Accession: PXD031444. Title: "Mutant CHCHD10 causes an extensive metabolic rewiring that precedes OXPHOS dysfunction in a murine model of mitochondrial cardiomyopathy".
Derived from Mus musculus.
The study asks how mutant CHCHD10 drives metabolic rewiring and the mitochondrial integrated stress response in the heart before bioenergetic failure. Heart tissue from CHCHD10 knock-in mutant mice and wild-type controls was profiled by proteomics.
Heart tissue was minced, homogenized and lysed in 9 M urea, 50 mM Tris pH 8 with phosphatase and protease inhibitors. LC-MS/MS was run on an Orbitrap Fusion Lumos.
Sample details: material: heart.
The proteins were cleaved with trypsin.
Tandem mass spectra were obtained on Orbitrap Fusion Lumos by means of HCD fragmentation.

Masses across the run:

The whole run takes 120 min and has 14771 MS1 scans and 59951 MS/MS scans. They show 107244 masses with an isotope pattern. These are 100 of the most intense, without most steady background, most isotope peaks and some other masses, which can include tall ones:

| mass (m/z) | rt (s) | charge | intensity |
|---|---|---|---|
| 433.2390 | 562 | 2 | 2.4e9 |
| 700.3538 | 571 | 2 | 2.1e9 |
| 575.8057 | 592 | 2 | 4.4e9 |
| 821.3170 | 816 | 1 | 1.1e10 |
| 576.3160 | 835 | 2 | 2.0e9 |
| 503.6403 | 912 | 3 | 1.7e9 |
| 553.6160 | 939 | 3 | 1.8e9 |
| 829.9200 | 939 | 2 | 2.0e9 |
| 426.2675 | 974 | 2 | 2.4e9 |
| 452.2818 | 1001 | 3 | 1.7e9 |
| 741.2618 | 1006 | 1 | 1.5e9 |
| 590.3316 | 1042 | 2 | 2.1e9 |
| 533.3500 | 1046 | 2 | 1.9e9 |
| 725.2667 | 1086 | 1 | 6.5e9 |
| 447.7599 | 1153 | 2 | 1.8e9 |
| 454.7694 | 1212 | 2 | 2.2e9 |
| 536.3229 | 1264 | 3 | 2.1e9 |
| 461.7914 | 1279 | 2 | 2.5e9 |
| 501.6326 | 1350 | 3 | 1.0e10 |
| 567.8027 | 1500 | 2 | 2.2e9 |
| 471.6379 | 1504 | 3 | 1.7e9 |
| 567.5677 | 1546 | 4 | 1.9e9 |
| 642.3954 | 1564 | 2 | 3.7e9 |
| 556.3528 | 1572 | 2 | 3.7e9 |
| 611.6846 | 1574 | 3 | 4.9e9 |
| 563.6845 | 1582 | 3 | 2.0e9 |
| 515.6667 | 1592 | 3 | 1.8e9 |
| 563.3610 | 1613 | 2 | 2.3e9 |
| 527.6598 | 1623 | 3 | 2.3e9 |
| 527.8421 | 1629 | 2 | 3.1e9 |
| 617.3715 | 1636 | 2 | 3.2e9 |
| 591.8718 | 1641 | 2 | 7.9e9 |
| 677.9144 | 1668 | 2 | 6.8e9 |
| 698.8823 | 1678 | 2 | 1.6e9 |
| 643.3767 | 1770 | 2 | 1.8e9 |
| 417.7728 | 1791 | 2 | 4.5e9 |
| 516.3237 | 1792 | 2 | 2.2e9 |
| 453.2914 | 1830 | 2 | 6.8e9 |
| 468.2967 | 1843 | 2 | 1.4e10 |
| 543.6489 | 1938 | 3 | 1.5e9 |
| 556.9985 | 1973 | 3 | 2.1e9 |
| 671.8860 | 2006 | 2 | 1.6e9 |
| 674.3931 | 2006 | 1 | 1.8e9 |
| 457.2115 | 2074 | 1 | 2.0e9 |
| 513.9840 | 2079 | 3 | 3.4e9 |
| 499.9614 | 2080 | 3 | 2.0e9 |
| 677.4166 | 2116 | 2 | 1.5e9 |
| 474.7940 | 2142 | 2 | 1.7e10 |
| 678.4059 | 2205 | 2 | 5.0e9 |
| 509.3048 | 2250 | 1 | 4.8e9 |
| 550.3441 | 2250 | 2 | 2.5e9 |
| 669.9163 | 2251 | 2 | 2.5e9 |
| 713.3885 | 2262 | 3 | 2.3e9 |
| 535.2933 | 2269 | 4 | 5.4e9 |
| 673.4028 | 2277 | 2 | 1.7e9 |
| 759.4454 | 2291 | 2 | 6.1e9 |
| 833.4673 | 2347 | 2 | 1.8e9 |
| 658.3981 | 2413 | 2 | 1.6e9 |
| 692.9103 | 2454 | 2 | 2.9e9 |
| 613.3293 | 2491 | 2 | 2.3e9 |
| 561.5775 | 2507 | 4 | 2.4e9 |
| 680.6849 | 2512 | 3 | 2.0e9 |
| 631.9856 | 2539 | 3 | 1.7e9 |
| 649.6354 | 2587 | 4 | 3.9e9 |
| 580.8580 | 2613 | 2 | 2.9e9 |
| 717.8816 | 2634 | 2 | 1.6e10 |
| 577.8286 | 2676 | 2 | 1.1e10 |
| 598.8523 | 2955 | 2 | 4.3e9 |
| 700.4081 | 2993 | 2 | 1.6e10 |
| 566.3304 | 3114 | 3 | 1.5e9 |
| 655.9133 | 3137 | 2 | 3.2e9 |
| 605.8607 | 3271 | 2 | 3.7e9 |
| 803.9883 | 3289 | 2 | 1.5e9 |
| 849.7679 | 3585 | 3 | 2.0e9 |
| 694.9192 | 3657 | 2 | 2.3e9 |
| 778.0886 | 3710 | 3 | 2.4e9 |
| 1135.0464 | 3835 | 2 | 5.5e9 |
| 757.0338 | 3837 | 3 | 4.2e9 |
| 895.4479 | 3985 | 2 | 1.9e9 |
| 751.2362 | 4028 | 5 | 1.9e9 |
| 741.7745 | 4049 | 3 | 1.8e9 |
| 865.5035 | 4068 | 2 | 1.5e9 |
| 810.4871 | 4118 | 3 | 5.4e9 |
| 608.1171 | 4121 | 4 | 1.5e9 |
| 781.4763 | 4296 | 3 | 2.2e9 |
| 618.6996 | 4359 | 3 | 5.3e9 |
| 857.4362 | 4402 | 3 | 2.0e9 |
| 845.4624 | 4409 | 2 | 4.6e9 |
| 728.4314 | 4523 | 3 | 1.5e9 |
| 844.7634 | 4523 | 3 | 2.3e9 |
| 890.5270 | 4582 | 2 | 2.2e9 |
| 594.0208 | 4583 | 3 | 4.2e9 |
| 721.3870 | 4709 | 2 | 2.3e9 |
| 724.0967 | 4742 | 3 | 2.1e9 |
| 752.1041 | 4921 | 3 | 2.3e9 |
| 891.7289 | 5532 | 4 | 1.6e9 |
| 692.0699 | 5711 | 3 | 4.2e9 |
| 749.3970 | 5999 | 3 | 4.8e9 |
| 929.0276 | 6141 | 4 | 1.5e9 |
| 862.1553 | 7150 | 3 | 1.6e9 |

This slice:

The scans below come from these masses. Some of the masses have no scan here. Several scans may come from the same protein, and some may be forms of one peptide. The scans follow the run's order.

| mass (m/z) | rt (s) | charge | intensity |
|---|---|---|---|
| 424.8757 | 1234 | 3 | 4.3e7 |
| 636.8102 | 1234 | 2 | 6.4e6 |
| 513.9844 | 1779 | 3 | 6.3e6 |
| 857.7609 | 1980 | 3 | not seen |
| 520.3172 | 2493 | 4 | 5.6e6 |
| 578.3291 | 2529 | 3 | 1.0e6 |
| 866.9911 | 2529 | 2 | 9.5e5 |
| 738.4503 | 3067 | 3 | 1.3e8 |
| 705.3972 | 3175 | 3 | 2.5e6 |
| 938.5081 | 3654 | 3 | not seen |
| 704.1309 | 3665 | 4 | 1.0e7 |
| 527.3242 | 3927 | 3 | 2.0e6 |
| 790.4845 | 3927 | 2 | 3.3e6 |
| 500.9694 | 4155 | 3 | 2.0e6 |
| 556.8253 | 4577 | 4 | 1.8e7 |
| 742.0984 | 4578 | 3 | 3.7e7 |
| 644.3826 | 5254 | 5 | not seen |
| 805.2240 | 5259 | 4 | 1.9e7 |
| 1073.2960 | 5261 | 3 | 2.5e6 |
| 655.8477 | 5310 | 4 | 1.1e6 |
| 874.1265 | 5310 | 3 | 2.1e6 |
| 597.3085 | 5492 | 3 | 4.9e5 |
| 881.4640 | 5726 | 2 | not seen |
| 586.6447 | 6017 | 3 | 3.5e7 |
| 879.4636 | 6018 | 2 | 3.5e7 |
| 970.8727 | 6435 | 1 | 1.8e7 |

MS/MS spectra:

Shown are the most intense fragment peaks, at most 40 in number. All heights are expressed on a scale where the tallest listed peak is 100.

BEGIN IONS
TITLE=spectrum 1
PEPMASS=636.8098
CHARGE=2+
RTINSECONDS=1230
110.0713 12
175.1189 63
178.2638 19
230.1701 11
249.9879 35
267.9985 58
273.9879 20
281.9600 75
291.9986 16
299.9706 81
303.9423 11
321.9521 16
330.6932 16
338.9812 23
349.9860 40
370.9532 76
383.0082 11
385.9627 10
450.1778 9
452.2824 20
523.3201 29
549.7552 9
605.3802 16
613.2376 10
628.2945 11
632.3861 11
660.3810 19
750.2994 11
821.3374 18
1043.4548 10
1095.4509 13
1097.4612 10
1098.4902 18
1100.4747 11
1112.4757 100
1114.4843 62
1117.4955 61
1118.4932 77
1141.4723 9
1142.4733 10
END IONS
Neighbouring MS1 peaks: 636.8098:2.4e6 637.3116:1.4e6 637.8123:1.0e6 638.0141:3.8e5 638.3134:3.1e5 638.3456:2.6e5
Peptide call: (tmtpro)-FAHYC(cam)DR, 0.99
Fragment ions: 175.1189 = y1 +R; 450.1778 = y3 +C(cam)D; 613.2376 = y4 +Y; 750.2994 = y5 +H; 821.3374 = y6 +A; 452.2824 = b1 +(tmtpro)-F; 523.3201 = b2 +A; 660.3810 = b3 +H; 1098.4902 = b6 +YC(cam)D; 549.7552 = b6 2+; 632.3861 = a3; 628.2945 = precursor-NH3 2+; 110.0713 = imm(H)

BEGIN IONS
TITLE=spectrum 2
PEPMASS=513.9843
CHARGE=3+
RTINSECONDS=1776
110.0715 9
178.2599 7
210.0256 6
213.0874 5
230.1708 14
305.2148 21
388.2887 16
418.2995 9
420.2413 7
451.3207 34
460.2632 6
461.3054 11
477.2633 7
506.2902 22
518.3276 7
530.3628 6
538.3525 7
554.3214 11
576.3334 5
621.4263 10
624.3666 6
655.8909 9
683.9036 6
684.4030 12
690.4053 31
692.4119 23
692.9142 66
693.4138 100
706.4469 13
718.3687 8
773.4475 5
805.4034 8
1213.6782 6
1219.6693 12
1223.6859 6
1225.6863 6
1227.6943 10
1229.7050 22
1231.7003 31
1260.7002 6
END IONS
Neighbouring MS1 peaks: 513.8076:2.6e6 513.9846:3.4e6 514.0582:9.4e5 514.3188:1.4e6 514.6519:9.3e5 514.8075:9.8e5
Peptide call: (tmtpro)-ISREEGLK(tmtpro), 0.90
Fragment ions: 451.3207 = y1 +K(tmtpro); 621.4263 = y3 +GL; 418.2995 = b1 +(tmtpro)-I; 460.2632 = b5 2+; 773.4475 = b4-NH3; 305.2148 = cleaved tag

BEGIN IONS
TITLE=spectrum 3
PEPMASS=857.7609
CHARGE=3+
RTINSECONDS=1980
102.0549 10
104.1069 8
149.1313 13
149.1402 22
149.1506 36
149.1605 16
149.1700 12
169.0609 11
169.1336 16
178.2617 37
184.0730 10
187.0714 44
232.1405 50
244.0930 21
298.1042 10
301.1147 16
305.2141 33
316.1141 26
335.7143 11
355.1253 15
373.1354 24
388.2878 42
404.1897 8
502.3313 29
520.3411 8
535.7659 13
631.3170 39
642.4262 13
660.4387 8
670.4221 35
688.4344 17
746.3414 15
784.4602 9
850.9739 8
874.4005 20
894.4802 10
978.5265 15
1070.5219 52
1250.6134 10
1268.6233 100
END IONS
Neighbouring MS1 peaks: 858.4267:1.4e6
Peptide call: (ac)-SGEGENPASK(tmtpro)PTPVQDVQGDGR, 0.99
Fragment ions: 232.1405 = y2 +GR; 404.1897 = y4 +GD; 631.3170 = y6 +VQ; 746.3414 = y7 +D; 874.4005 = y8 +Q; 1070.5219 = y10 +PV; 535.7659 = y10 2+; 1268.6233 = y12 +PT; 850.9739 = y13 2+ +K(tmtpro); 894.4802 = y14 2+ +S; 978.5265 = y16 2+ +PA; 187.0714 = b2 +(ac)-SG; 316.1141 = b3 +E; 373.1354 = b4 +G; 1250.6134 = y12-H2O; 169.0609 = b2-H2O; 298.1042 = b3-H2O; 355.1253 = b4-H2O; 102.0549 = a1; 244.0930 = EN internal; 301.1147 = GEN internal; 502.3313 = SK(tmtpro)-H2O internal; 520.3411 = SK(tmtpro) internal; 688.4344 = PASK(tmtpro) internal; 305.2141 = cleaved tag

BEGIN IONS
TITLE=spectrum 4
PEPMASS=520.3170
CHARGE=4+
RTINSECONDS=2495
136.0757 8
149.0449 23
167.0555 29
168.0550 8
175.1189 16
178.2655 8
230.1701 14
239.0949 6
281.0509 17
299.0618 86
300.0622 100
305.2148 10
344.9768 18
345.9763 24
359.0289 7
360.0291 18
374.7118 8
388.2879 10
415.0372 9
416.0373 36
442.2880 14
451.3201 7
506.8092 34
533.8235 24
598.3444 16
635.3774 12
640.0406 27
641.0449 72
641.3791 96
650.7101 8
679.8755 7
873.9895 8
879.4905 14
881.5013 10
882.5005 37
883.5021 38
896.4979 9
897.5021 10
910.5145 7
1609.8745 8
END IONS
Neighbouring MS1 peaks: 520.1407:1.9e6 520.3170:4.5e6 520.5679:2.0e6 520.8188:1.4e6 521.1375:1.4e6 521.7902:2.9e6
Peptide call: (tmtpro)-DK(tmtpro)VDEYIK(tmtpro)R, 0.90
Fragment ions: 175.1189 = y1 +R; 442.2880 = y4 2+ +YIK(tmtpro); 506.8092 = y5 2+ +E; 533.8235 = b4 2+; 598.3444 = b5 2+ +E; 679.8755 = b6 2+ +Y; 635.3774 = b8 3+ +IK(tmtpro); 136.0757 = imm(Y); 305.2148 = cleaved tag

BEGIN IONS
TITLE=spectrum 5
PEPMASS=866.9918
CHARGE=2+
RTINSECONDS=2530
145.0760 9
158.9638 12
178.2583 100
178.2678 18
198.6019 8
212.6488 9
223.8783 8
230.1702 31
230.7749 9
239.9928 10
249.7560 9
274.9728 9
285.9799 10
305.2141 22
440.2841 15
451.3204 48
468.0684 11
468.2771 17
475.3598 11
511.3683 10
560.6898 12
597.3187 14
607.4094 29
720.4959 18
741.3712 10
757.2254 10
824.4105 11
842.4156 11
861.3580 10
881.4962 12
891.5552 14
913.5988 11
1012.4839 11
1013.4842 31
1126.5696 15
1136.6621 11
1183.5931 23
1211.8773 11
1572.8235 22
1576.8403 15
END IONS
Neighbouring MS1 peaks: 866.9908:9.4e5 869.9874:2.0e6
Peptide call: (tmtpro)-YESGTGNLGVK(tmtpro), 0.99
Fragment ions: 451.3204 = y1 +K(tmtpro); 607.4094 = y3 +GV; 720.4959 = y4 +L; 891.5552 = y6 +GN; 1136.6621 = y9 +SGT; 468.2771 = b1 +(tmtpro)-Y; 597.3187 = b2 +E; 741.3712 = b4 +SG; 842.4156 = b5 +T; 1013.4842 = b7 +GN; 1126.5696 = b8 +L; 1183.5931 = b9 +G; 824.4105 = b5-H2O; 440.2841 = a1; 305.2141 = cleaved tag

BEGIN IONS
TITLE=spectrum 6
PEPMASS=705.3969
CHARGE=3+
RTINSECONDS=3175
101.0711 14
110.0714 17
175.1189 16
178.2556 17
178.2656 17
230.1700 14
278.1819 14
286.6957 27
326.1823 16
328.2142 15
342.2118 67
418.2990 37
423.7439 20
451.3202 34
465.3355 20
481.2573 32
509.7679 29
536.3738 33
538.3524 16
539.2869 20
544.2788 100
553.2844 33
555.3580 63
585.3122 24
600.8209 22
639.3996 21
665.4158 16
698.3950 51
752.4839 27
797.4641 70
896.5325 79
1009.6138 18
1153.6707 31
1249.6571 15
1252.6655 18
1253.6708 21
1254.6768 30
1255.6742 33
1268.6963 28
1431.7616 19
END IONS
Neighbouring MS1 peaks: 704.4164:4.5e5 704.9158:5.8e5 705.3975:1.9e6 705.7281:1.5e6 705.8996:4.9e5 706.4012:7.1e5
Peptide call: (tmtpro)-LHQYDGSIVVIQNPAR, 0.99
Fragment ions: 175.1189 = y1 +R; 585.3122 = y5; 698.3950 = y6 +I; 797.4641 = y7 +V; 896.5325 = y8 +V; 1009.6138 = y9 +I; 1153.6707 = y11 +GS; 1268.6963 = y12 +D; 1431.7616 = y13 +Y; 418.2990 = b1 +(tmtpro)-L; 555.3580 = b2 +H; 278.1819 = b2 2+; 342.2118 = b3 2+ +Q; 423.7439 = b4 2+ +Y; 481.2573 = b5 2+ +D; 509.7679 = b6 2+ +G; 553.2844 = b7 2+ +S; 326.1823 = y3-NH3; 544.2788 = b7-H2O 2+; 600.8209 = b8-H2O 2+; 101.0711 = imm(Q); 110.0714 = imm(H)

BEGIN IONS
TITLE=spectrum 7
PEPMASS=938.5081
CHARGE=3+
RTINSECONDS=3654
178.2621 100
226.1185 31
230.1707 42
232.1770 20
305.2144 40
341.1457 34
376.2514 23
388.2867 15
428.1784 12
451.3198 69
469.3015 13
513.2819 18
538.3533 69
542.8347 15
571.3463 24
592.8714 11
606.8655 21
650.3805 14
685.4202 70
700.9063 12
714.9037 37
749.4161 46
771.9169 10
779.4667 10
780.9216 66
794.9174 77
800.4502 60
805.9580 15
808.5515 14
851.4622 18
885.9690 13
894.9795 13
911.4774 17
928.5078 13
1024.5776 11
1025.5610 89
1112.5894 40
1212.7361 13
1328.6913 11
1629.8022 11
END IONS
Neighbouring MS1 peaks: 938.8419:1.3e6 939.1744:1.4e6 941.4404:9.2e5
Peptide call: (tmtpro)-AK(tmtpro)EFGASEC(cam)ISPQDFSK(tmtpro), 0.99
Fragment ions: 451.3198 = y1 +K(tmtpro); 538.3533 = y2 +S; 685.4202 = y3 +F; 800.4502 = y4 +D; 928.5078 = y5 +Q; 1025.5610 = y6 +P; 513.2819 = y6 2+; 1112.5894 = y7 +S; 376.2514 = b1 +(tmtpro)-A; 808.5515 = b2 +K(tmtpro); 469.3015 = b3 2+ +E; 542.8347 = b4 2+ +F; 571.3463 = b5 2+ +G; 1212.7361 = b6 +A; 606.8655 = b6 2+; 650.3805 = b7 2+ +S; 714.9037 = b8 2+ +E; 794.9174 = b9 2+ +C(cam); 851.4622 = b10 2+ +I; 894.9795 = b11 2+ +S; 911.4774 = y5-NH3; 885.9690 = b11-H2O 2+; 226.1185 = PQ internal; 341.1457 = PQD internal; 428.1784 = SPQD internal; 305.2144 = cleaved tag

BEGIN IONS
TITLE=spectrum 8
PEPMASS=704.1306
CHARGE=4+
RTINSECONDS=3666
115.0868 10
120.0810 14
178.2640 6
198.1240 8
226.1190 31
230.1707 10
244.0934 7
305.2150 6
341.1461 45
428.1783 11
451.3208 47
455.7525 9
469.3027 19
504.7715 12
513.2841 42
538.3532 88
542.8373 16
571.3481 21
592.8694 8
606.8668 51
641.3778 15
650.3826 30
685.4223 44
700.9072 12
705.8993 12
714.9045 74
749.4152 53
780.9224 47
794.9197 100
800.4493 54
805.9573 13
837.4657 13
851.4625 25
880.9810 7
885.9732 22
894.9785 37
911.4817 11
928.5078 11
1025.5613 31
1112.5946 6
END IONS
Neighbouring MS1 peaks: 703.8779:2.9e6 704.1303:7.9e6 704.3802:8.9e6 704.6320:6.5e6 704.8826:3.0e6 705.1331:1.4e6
The same neutral mass as scan 7, in a different charge state and at about the same time. Shared peaks include that scan's y1, y2, y3, y4, y5, y6, y6 2+ and y7.
Peptide call: (tmtpro)-AK(tmtpro)EFGASEC(cam)ISPQDFSK(tmtpro), 0.98
Fragment ions: 451.3208 = y1 +K(tmtpro); 538.3532 = y2 +S; 685.4223 = y3 +F; 800.4493 = y4 +D; 928.5078 = y5 +Q; 1025.5613 = y6 +P; 513.2841 = y6 2+; 1112.5946 = y7 +S; 469.3027 = b3 2+ +(tmtpro)-AK(tmtpro)E; 542.8373 = b4 2+ +F; 571.3481 = b5 2+ +G; 606.8668 = b6 2+ +A; 650.3826 = b7 2+ +S; 714.9045 = b8 2+ +E; 794.9197 = b9 2+ +C(cam); 851.4625 = b10 2+ +I; 894.9785 = b11 2+ +S; 911.4817 = y5-NH3; 455.7525 = y5-H2O 2+; 504.7715 = y6-NH3 2+; 641.3778 = b7-H2O 2+; 705.8993 = b8-H2O 2+; 885.9732 = b11-H2O 2+; 198.1240 = PQ-CO internal; 226.1190 = PQ internal; 244.0934 = QD internal; 341.1461 = PQD internal; 428.1783 = SPQD internal; 120.0810 = imm(F); 305.2150 = cleaved tag

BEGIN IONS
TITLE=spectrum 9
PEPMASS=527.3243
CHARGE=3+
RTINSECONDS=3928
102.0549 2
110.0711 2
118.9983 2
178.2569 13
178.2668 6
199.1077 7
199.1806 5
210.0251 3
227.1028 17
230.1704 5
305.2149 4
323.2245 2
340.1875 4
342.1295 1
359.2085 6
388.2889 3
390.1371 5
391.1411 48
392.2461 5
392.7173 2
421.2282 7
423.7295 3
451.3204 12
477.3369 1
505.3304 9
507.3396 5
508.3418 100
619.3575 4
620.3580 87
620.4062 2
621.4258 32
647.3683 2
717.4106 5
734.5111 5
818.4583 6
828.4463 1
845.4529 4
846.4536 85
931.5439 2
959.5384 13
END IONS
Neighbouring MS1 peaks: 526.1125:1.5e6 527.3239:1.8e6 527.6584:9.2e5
Peptide call: (tmtpro)-SIDPELLGK(tmtpro), 0.99
Fragment ions: 451.3204 = y1 +K(tmtpro); 508.3418 = y2 +G; 621.4258 = y3 +L; 734.5111 = y4 +L; 392.2461 = b1 +(tmtpro)-S; 505.3304 = b2 +I; 620.3580 = b3 +D; 717.4106 = b4 +P; 846.4536 = b5 +E; 959.5384 = b6 +L; 828.4463 = b5-H2O; 477.3369 = a2; 818.4583 = a5; 931.5439 = a6; 199.1077 = PE-CO internal; 227.1028 = PE internal; 340.1875 = PEL internal; 342.1295 = DPE internal; 102.0549 = imm(E); 305.2149 = cleaved tag

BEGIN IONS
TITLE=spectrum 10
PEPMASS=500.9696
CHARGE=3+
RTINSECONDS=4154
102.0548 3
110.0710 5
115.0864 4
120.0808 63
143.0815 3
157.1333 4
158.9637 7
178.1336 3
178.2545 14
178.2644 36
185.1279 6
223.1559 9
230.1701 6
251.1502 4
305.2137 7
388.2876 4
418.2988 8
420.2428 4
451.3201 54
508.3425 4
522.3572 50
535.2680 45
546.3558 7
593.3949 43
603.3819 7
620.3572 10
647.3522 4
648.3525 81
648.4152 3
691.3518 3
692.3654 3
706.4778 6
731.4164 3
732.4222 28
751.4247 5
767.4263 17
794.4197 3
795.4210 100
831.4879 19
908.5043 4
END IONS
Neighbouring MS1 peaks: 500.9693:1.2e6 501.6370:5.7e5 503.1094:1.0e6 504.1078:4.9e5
Peptide call: (tmtpro)-DDLFLAAK(tmtpro), 0.99
Fragment ions: 451.3201 = y1 +K(tmtpro); 522.3572 = y2 +A; 593.3949 = y3 +A; 706.4778 = y4 +L; 420.2428 = b1 +(tmtpro)-D; 535.2680 = b2 +D; 648.3525 = b3 +L; 795.4210 = b4 +F; 908.5043 = b5 +L; 620.3572 = a3; 767.4263 = a4; 115.0864 = AA-CO internal; 143.0815 = AA internal; 157.1333 = LA-CO internal; 185.1279 = LA internal; 120.0808 = imm(F); 305.2137 = cleaved tag

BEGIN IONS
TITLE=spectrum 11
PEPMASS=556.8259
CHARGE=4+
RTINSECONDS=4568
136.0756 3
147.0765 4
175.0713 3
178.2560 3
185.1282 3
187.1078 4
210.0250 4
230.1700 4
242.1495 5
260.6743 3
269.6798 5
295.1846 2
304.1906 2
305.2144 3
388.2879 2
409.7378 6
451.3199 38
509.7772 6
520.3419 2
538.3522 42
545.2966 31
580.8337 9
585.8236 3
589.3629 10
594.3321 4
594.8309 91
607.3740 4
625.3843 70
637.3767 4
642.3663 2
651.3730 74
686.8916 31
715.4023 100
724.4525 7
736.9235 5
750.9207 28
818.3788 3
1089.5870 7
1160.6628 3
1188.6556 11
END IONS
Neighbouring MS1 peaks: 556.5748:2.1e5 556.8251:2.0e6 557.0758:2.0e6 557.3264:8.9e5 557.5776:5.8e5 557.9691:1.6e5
Peptide call: (tmtpro)-LREDAEAVLAGAVSSK(tmtpro), 0.99
Fragment ions: 451.3199 = y1 +K(tmtpro); 538.3522 = y2 +S; 269.6798 = y2 2+; 625.3843 = y3 +S; 724.4525 = y4 +V; 409.7378 = b4 2+; 509.7772 = b6 2+ +AE; 1089.5870 = b7 +A; 545.2966 = b7 2+; 1188.6556 = b8 +V; 594.8309 = b8 2+; 651.3730 = b9 2+ +L; 686.8916 = b10 2+ +A; 715.4023 = b11 2+ +G; 750.9207 = b12 2+ +A; 520.3419 = y2-H2O; 260.6743 = y2-H2O 2+; 607.3740 = y3-H2O; 304.1906 = y3-H2O 2+; 585.8236 = b8-H2O 2+; 642.3663 = b9-H2O 2+; 1160.6628 = a8; 147.0765 = SS-CO internal; 175.0713 = SS internal; 185.1282 = LA internal; 187.1078 = VS internal; 242.1495 = LAG internal; 305.2144 = cleaved tag

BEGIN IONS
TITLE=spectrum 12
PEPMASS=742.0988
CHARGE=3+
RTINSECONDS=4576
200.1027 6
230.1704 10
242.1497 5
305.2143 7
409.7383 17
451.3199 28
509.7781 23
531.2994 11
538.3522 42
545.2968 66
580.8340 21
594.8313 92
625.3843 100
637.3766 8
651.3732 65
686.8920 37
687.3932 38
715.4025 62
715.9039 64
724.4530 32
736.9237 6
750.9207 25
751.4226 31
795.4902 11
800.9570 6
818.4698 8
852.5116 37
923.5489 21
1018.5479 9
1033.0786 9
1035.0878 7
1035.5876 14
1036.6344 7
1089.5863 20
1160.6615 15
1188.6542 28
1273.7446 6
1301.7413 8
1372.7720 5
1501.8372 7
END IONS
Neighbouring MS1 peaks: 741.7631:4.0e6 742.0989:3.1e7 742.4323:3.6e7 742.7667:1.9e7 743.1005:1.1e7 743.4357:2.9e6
The same neutral mass as scan 11, in a different charge state and at about the same time. Recurring here: that scan's b9 2+, b10 2+, b11 2+, b12 2+, y1, y2, y3 and y4.
Peptide call: (tmtpro)-LREDAEAVLAGAVSSK(tmtpro), 0.99
Fragment ions: 451.3199 = y1 +K(tmtpro); 538.3522 = y2 +S; 625.3843 = y3 +S; 724.4530 = y4 +V; 795.4902 = y5 +A; 852.5116 = y6 +G; 923.5489 = y7 +A; 1036.6344 = y8 +L; 818.4698 = b4; 409.7383 = b4 2+; 1018.5479 = b6 +AE; 509.7781 = b6 2+; 1089.5863 = b7 +A; 545.2968 = b7 2+; 1188.6542 = b8 +V; 594.8313 = b8 2+; 1301.7413 = b9 +L; 651.3732 = b9 2+; 1372.7720 = b10 +A; 686.8920 = b10 2+; 715.4025 = b11 2+ +G; 750.9207 = b12 2+ +A; 1160.6615 = a8; 1273.7446 = a9; 200.1027 = AGA internal; 242.1497 = LAG internal; 305.2143 = cleaved tag; 687.3932 = b10 2+ M+1; 715.9039 = b11 2+ M+1; 751.4226 = b12 2+ M+1

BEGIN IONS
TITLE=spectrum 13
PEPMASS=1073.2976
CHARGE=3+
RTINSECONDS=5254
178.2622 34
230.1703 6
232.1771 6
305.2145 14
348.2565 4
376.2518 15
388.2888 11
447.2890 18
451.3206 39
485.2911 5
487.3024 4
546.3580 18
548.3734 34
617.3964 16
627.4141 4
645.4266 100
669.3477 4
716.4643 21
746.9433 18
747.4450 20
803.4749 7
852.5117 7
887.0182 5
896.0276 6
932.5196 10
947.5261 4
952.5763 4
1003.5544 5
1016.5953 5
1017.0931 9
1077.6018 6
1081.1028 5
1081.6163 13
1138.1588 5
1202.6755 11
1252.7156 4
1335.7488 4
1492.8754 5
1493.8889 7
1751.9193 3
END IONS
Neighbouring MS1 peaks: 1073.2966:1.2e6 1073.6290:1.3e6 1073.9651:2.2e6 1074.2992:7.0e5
Peptide call: (tmtpro)-AAVAWEAGK(tmtpro)PLSIEEIEVAPPK(tmtpro), 0.99
Fragment ions: 451.3206 = y1 +K(tmtpro); 548.3734 = y2 +P; 645.4266 = y3 +P; 716.4643 = y4 +A; 376.2518 = b1 +(tmtpro)-A; 447.2890 = b2 +A; 546.3580 = b3 +V; 617.3964 = b4 +A; 803.4749 = b5 +W; 932.5196 = b6 +E; 1003.5544 = b7 +A; 1492.8754 = b9 +GK(tmtpro); 746.9433 = b9 2+; 1016.5953 = b14 2+; 1081.1028 = b15 2+ +E; 1335.7488 = b20 2+; 627.4141 = y3-H2O; 887.0182 = b12-NH3 2+; 348.2565 = a1; 669.3477 = PLSIEE internal; 305.2145 = cleaved tag; 747.4450 = b9 2+ M+1; 1017.0931 = b14 2+ M+1; 1493.8889 = b9 M+1

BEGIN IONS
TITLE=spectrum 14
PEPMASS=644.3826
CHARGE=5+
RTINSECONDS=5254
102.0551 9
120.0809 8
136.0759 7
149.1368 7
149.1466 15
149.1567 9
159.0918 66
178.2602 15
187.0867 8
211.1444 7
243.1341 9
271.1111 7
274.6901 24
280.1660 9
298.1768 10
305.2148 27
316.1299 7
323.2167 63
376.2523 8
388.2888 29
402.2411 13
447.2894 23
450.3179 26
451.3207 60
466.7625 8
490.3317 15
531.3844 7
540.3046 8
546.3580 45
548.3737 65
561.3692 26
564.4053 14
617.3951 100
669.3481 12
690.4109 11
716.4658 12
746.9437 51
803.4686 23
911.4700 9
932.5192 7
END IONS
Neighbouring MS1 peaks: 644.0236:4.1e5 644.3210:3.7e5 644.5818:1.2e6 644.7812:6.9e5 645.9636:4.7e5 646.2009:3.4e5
Same neutral mass as scan 13, at another charge and at about the same time. Shared peaks include that scan's b3, b4, b5, b6, b9 2+, y1, y2 and y4.
Peptide call: (tmtpro)-AAVAWEAGK(tmtpro)PLSIEEIEVAPPK(tmtpro), 0.99
Fragment ions: 451.3207 = y1 +K(tmtpro); 548.3737 = y2 +P; 274.6901 = y2 2+; 323.2167 = y3 2+ +P; 716.4658 = y4 +A; 376.2523 = b1 +(tmtpro)-A; 447.2894 = b2 +A; 546.3580 = b3 +V; 617.3951 = b4 +A; 803.4686 = b5 +W; 932.5192 = b6 +E; 746.9437 = b9 2+ +AGK(tmtpro); 211.1444 = PL internal; 243.1341 = IE internal; 280.1660 = PLS-H2O internal; 298.1768 = PLS internal; 316.1299 = WE internal; 490.3317 = GK(tmtpro) internal; 540.3046 = PLSIE internal; 561.3692 = AGK(tmtpro) internal; 669.3481 = PLSIEE internal; 690.4109 = EAGK(tmtpro) internal; 102.0551 = imm(E); 159.0918 = imm(W); 305.2148 = cleaved tag

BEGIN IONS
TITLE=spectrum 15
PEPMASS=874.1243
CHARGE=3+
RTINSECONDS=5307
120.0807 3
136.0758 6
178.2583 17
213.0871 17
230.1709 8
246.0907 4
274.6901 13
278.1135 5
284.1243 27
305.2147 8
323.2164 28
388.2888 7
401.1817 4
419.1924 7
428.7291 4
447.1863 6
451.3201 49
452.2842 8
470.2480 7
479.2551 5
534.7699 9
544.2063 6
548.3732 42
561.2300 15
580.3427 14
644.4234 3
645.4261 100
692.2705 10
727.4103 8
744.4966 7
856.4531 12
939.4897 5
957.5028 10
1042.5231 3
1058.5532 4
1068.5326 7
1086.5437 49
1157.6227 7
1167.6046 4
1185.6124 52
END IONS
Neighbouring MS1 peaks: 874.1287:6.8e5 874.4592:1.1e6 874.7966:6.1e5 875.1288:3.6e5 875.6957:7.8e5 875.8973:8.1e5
Peptide call: (tmtpro)-FQFETEVPDAYNMVPPK(tmtpro), 0.99
Fragment ions: 451.3201 = y1 +K(tmtpro); 548.3732 = y2 +P; 274.6901 = y2 2+; 645.4261 = y3 +P; 323.2164 = y3 2+; 744.4966 = y4 +V; 452.2842 = b1 +(tmtpro)-F; 580.3427 = b2 +Q; 727.4103 = b3 +F; 856.4531 = b4 +E; 957.5028 = b5 +T; 1086.5437 = b6 +E; 1185.6124 = b7 +V; 939.4897 = b5-H2O; 1068.5326 = b6-H2O; 1167.6046 = b7-H2O; 1058.5532 = a6; 1157.6227 = a7; 213.0871 = PD internal; 246.0907 = NM internal; 278.1135 = YN internal; 284.1243 = PDA internal; 447.1863 = PDAY internal; 561.2300 = PDAYN internal; 692.2705 = PDAYNM internal; 120.0807 = imm(F); 136.0758 = imm(Y); 305.2147 = cleaved tag

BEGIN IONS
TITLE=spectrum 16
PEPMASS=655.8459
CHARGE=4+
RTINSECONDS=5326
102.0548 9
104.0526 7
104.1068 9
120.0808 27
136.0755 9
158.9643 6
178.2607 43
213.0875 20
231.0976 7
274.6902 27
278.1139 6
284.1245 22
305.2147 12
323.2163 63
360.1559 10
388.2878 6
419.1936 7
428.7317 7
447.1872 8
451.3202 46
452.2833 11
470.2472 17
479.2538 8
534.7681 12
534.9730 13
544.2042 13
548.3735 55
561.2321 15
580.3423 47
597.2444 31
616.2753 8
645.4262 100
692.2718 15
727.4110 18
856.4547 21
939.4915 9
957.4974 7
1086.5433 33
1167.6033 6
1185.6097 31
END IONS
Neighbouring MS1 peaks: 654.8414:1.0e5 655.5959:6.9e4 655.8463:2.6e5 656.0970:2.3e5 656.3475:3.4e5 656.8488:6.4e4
The same neutral mass as scan 15, in a different charge state and at about the same time. Shared peaks include scan 15's b5, b6, b7, y1, y2, y2 2+, y3 and y3 2+.
Peptide call: (tmtpro)-FQFETEVPDAYNMVPPK(tmtpro), 0.99
Fragment ions: 451.3202 = y1 +K(tmtpro); 548.3735 = y2 +P; 274.6902 = y2 2+; 645.4262 = y3 +P; 323.2163 = y3 2+; 452.2833 = b1 +(tmtpro)-F; 580.3423 = b2 +Q; 727.4110 = b3 +F; 856.4547 = b4 +E; 957.4974 = b5 +T; 1086.5433 = b6 +E; 1185.6097 = b7 +V; 939.4915 = b5-H2O; 1167.6033 = b7-H2O; 213.0875 = PD internal; 231.0976 = ET internal; 278.1139 = YN internal; 284.1245 = PDA internal; 447.1872 = PDAY internal; 561.2321 = PDAYN internal; 692.2718 = PDAYNM internal; 102.0548 = imm(E); 104.0526 = imm(M); 120.0808 = imm(F); 136.0755 = imm(Y); 305.2147 = cleaved tag

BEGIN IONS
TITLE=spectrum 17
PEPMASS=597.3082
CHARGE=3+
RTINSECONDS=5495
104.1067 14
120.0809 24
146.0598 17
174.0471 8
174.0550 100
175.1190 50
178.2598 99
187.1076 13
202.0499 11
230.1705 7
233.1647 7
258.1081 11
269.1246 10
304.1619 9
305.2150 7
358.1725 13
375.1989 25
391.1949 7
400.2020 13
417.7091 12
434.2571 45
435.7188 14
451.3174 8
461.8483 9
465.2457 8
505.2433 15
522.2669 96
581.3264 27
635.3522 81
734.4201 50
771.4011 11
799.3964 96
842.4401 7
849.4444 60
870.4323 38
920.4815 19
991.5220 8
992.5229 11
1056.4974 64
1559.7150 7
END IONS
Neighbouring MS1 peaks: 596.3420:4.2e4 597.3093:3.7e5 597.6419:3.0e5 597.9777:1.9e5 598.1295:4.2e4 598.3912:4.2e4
Peptide call: (tmtpro)-EFW(diox)AADVIFAER, 0.90
Fragment ions: 175.1190 = y1 +R; 304.1619 = y2 +E; 375.1989 = y3 +A; 522.2669 = y4 +F; 635.3522 = y5 +I; 734.4201 = y6 +V; 849.4444 = y7 +D; 920.4815 = y8 +A; 991.5220 = y9 +A; 434.2571 = b1 +(tmtpro)-E; 581.3264 = b2 +F; 799.3964 = b3 +W(diox); 870.4323 = b4 +A; 1056.4974 = b6 +AD; 358.1725 = y3-NH3; 505.2433 = y4-NH3; 771.4011 = a3; 842.4401 = a4; 258.1081 = AAD internal; 120.0809 = imm(F); 305.2150 = cleaved tag

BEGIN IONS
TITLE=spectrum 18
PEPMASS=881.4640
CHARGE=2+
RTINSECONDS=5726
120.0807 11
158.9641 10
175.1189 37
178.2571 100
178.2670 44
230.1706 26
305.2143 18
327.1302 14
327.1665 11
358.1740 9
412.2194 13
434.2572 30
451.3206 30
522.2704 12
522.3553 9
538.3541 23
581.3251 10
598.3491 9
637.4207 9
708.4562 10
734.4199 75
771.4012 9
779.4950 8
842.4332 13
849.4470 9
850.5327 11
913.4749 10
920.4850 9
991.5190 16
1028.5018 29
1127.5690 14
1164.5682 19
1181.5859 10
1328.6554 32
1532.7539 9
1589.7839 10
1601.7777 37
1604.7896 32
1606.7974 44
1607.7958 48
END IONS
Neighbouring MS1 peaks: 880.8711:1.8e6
Relative to scan 17, this peptide measures about 27.99 Da lighter. Shared peaks include that scan's b1, b2, y1, y4, y6, y7, y8 and y9. Shifted by that mass: that scan's b3 to 771.4012, b4 to 842.4332, b6 to 1028.5018.
Peptide call: (tmtpro)-EFW(kyn)AADVIFAER, 0.90
Fragment ions: 175.1189 = y1 +R; 522.2704 = y4 +FAE; 734.4199 = y6 +VI; 849.4470 = y7 +D; 920.4850 = y8 +A; 991.5190 = y9 +A; 1181.5859 = y10 +W(kyn); 1328.6554 = y11 +F; 434.2572 = b1 +(tmtpro)-E; 581.3251 = b2 +F; 771.4012 = b3 +W(kyn); 842.4332 = b4 +A; 913.4749 = b5 +A; 1028.5018 = b6 +D; 1127.5690 = b7 +V; 358.1740 = y3-NH3; 1164.5682 = y10-NH3; 120.0807 = imm(F); 305.2143 = cleaved tag

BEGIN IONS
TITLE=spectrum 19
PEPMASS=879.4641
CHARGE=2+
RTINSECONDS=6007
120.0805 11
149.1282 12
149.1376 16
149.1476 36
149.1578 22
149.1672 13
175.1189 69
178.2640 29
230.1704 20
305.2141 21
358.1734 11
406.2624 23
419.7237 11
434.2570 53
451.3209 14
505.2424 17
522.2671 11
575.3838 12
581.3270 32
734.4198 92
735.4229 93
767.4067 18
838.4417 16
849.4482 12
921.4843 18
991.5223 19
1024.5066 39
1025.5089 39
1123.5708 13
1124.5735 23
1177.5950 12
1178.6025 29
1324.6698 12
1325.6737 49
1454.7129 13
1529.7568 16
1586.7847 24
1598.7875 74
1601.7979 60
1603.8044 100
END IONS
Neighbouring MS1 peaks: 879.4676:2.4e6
Relative to scan 18, the neutral mass is about 4.00 Da lighter. Recurring here: scan 18's b1, b2, y1, y4, y6, y7 and y9. Moved by the same mass: scan 18's b3 to 767.4067, b4 to 838.4417, b6 to 1024.5066, b7 to 1123.5708, y10 to 1177.5950.
Peptide call: (tmtpro)-EFWAADVIFAER, 0.99
Fragment ions: 175.1189 = y1 +R; 522.2671 = y4 +FAE; 734.4198 = y6 +VI; 849.4482 = y7 +D; 991.5223 = y9 +AA; 1177.5950 = y10 +W; 1324.6698 = y11 +F; 434.2570 = b1 +(tmtpro)-E; 581.3270 = b2 +F; 767.4067 = b3 +W; 838.4417 = b4 +A; 1024.5066 = b6 +AD; 1123.5708 = b7 +V; 358.1734 = y3-NH3; 505.2424 = y4-NH3; 406.2624 = a1; 120.0805 = imm(F); 305.2141 = cleaved tag; 1025.5089 = b6 M+1

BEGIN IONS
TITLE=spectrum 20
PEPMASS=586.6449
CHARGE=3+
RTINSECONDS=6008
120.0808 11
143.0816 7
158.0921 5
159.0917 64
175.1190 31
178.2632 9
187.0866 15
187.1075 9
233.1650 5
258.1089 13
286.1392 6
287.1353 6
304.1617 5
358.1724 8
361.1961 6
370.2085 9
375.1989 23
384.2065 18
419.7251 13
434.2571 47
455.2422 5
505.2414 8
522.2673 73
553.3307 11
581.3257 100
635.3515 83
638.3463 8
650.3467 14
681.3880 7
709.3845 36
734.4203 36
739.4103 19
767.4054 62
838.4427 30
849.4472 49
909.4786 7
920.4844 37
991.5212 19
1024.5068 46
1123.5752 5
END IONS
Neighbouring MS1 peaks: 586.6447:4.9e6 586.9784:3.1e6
Same neutral mass as scan 19, in a different charge state and at about the same time. Shared peaks include scan 19's b4, b6, b7, y1, y4, y6, y7 and y9.
Peptide call: (tmtpro)-EFWAADVIFAER, 0.99
Fragment ions: 175.1190 = y1 +R; 304.1617 = y2 +E; 375.1989 = y3 +A; 522.2673 = y4 +F; 635.3515 = y5 +I; 734.4203 = y6 +V; 849.4472 = y7 +D; 920.4844 = y8 +A; 991.5212 = y9 +A; 434.2571 = b1 +(tmtpro)-E; 581.3257 = b2 +F; 767.4054 = b3 +W; 838.4427 = b4 +A; 909.4786 = b5 +A; 1024.5068 = b6 +D; 1123.5752 = b7 +V; 158.0921 = y1-NH3; 287.1353 = y2-NH3; 358.1724 = y3-NH3; 505.2414 = y4-NH3; 553.3307 = a2; 739.4103 = a3; 143.0816 = AA internal; 258.1089 = AAD internal; 286.1392 = ADV internal; 120.0808 = imm(F); 159.0917 = imm(W)

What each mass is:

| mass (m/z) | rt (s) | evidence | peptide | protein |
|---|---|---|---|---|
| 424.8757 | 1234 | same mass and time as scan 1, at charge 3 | (tmtpro)-FAHYC(cam)DR | Smyd1 |
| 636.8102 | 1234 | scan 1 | (tmtpro)-FAHYC(cam)DR | Smyd1 |
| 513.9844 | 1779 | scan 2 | (tmtpro)-ISREEGLK(tmtpro) | Slc25a42 |
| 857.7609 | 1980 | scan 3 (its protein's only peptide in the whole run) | (ac)-SGEGENPASK(tmtpro)PTPVQDVQGDGR | Pafah1b3 (rests on one peptide) |
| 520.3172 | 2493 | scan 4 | (tmtpro)-DK(tmtpro)VDEYIK(tmtpro)R | Ube2f |
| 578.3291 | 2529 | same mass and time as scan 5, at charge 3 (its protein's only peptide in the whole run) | (tmtpro)-YESGTGNLGVK(tmtpro) | Uncharacterized protein C1orf50 homolog (Q5EBG8) (rests on one peptide) |
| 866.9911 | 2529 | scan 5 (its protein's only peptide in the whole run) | (tmtpro)-YESGTGNLGVK(tmtpro) | Uncharacterized protein C1orf50 homolog (Q5EBG8) (rests on one peptide) |
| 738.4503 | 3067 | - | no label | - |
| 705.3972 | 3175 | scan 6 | (tmtpro)-LHQYDGSIVVIQNPAR | Cadm4 |
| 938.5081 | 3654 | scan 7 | (tmtpro)-AK(tmtpro)EFGASEC(cam)ISPQDFSK(tmtpro) | Adh5 |
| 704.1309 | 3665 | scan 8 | (tmtpro)-AK(tmtpro)EFGASEC(cam)ISPQDFSK(tmtpro) | Adh5 |
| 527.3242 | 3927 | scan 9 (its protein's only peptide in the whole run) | (tmtpro)-SIDPELLGK(tmtpro) | Gns (rests on one peptide) |
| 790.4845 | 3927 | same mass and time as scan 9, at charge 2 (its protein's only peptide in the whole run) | (tmtpro)-SIDPELLGK(tmtpro) | Gns (rests on one peptide) |
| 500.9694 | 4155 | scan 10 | (tmtpro)-DDLFLAAK(tmtpro) | Smyd1 |
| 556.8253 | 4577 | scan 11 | (tmtpro)-LREDAEAVLAGAVSSK(tmtpro) | Slc25a42 |
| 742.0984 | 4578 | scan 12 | (tmtpro)-LREDAEAVLAGAVSSK(tmtpro) | Slc25a42 |
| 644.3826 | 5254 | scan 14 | (tmtpro)-AAVAWEAGK(tmtpro)PLSIEEIEVAPPK(tmtpro) | Adh5 |
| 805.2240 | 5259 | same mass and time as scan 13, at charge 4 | (tmtpro)-AAVAWEAGK(tmtpro)PLSIEEIEVAPPK(tmtpro) | Adh5 |
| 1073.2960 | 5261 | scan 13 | (tmtpro)-AAVAWEAGK(tmtpro)PLSIEEIEVAPPK(tmtpro) | Adh5 |
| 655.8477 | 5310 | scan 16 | (tmtpro)-FQFETEVPDAYNMVPPK(tmtpro) | Ube2f |
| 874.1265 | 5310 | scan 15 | (tmtpro)-FQFETEVPDAYNMVPPK(tmtpro) | Ube2f |
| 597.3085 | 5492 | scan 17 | (tmtpro)-EFW(diox)AADVIFAER | Smyd1 |
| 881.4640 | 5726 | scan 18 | (tmtpro)-EFW(kyn)AADVIFAER | Smyd1 |
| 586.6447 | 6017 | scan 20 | (tmtpro)-EFWAADVIFAER | Smyd1 |
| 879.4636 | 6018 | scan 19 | (tmtpro)-EFWAADVIFAER | Smyd1 |
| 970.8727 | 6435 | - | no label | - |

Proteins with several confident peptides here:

- Scans 1, 10, 17, 18, 19 and 20: 3 peptides of Histone-lysine N-methyltransferase Smyd1 (Smyd1, P97443). These scans cover residues 26-37, 70-76 and 285-292 of its 490 residues.
- Scans 2, 11 and 12: 2 peptides of Mitochondrial coenzyme A transporter SLC25A42 (Slc25a42, Q8R0Y8). These scans cover residues 12-27 and 177-184 of its 318 residues.
- Scans 4, 15 and 16: 2 peptides of NEDD8-conjugating enzyme UBE2F (Ube2f, Q9CY34). These scans cover residues 81-97 and 174-182 of its 185 residues.
- Scans 7, 8, 13 and 14: 2 peptides of Alcohol dehydrogenase class-3 (Adh5, P28474). These scans cover residues 10-31 and 232-248 of its 374 residues.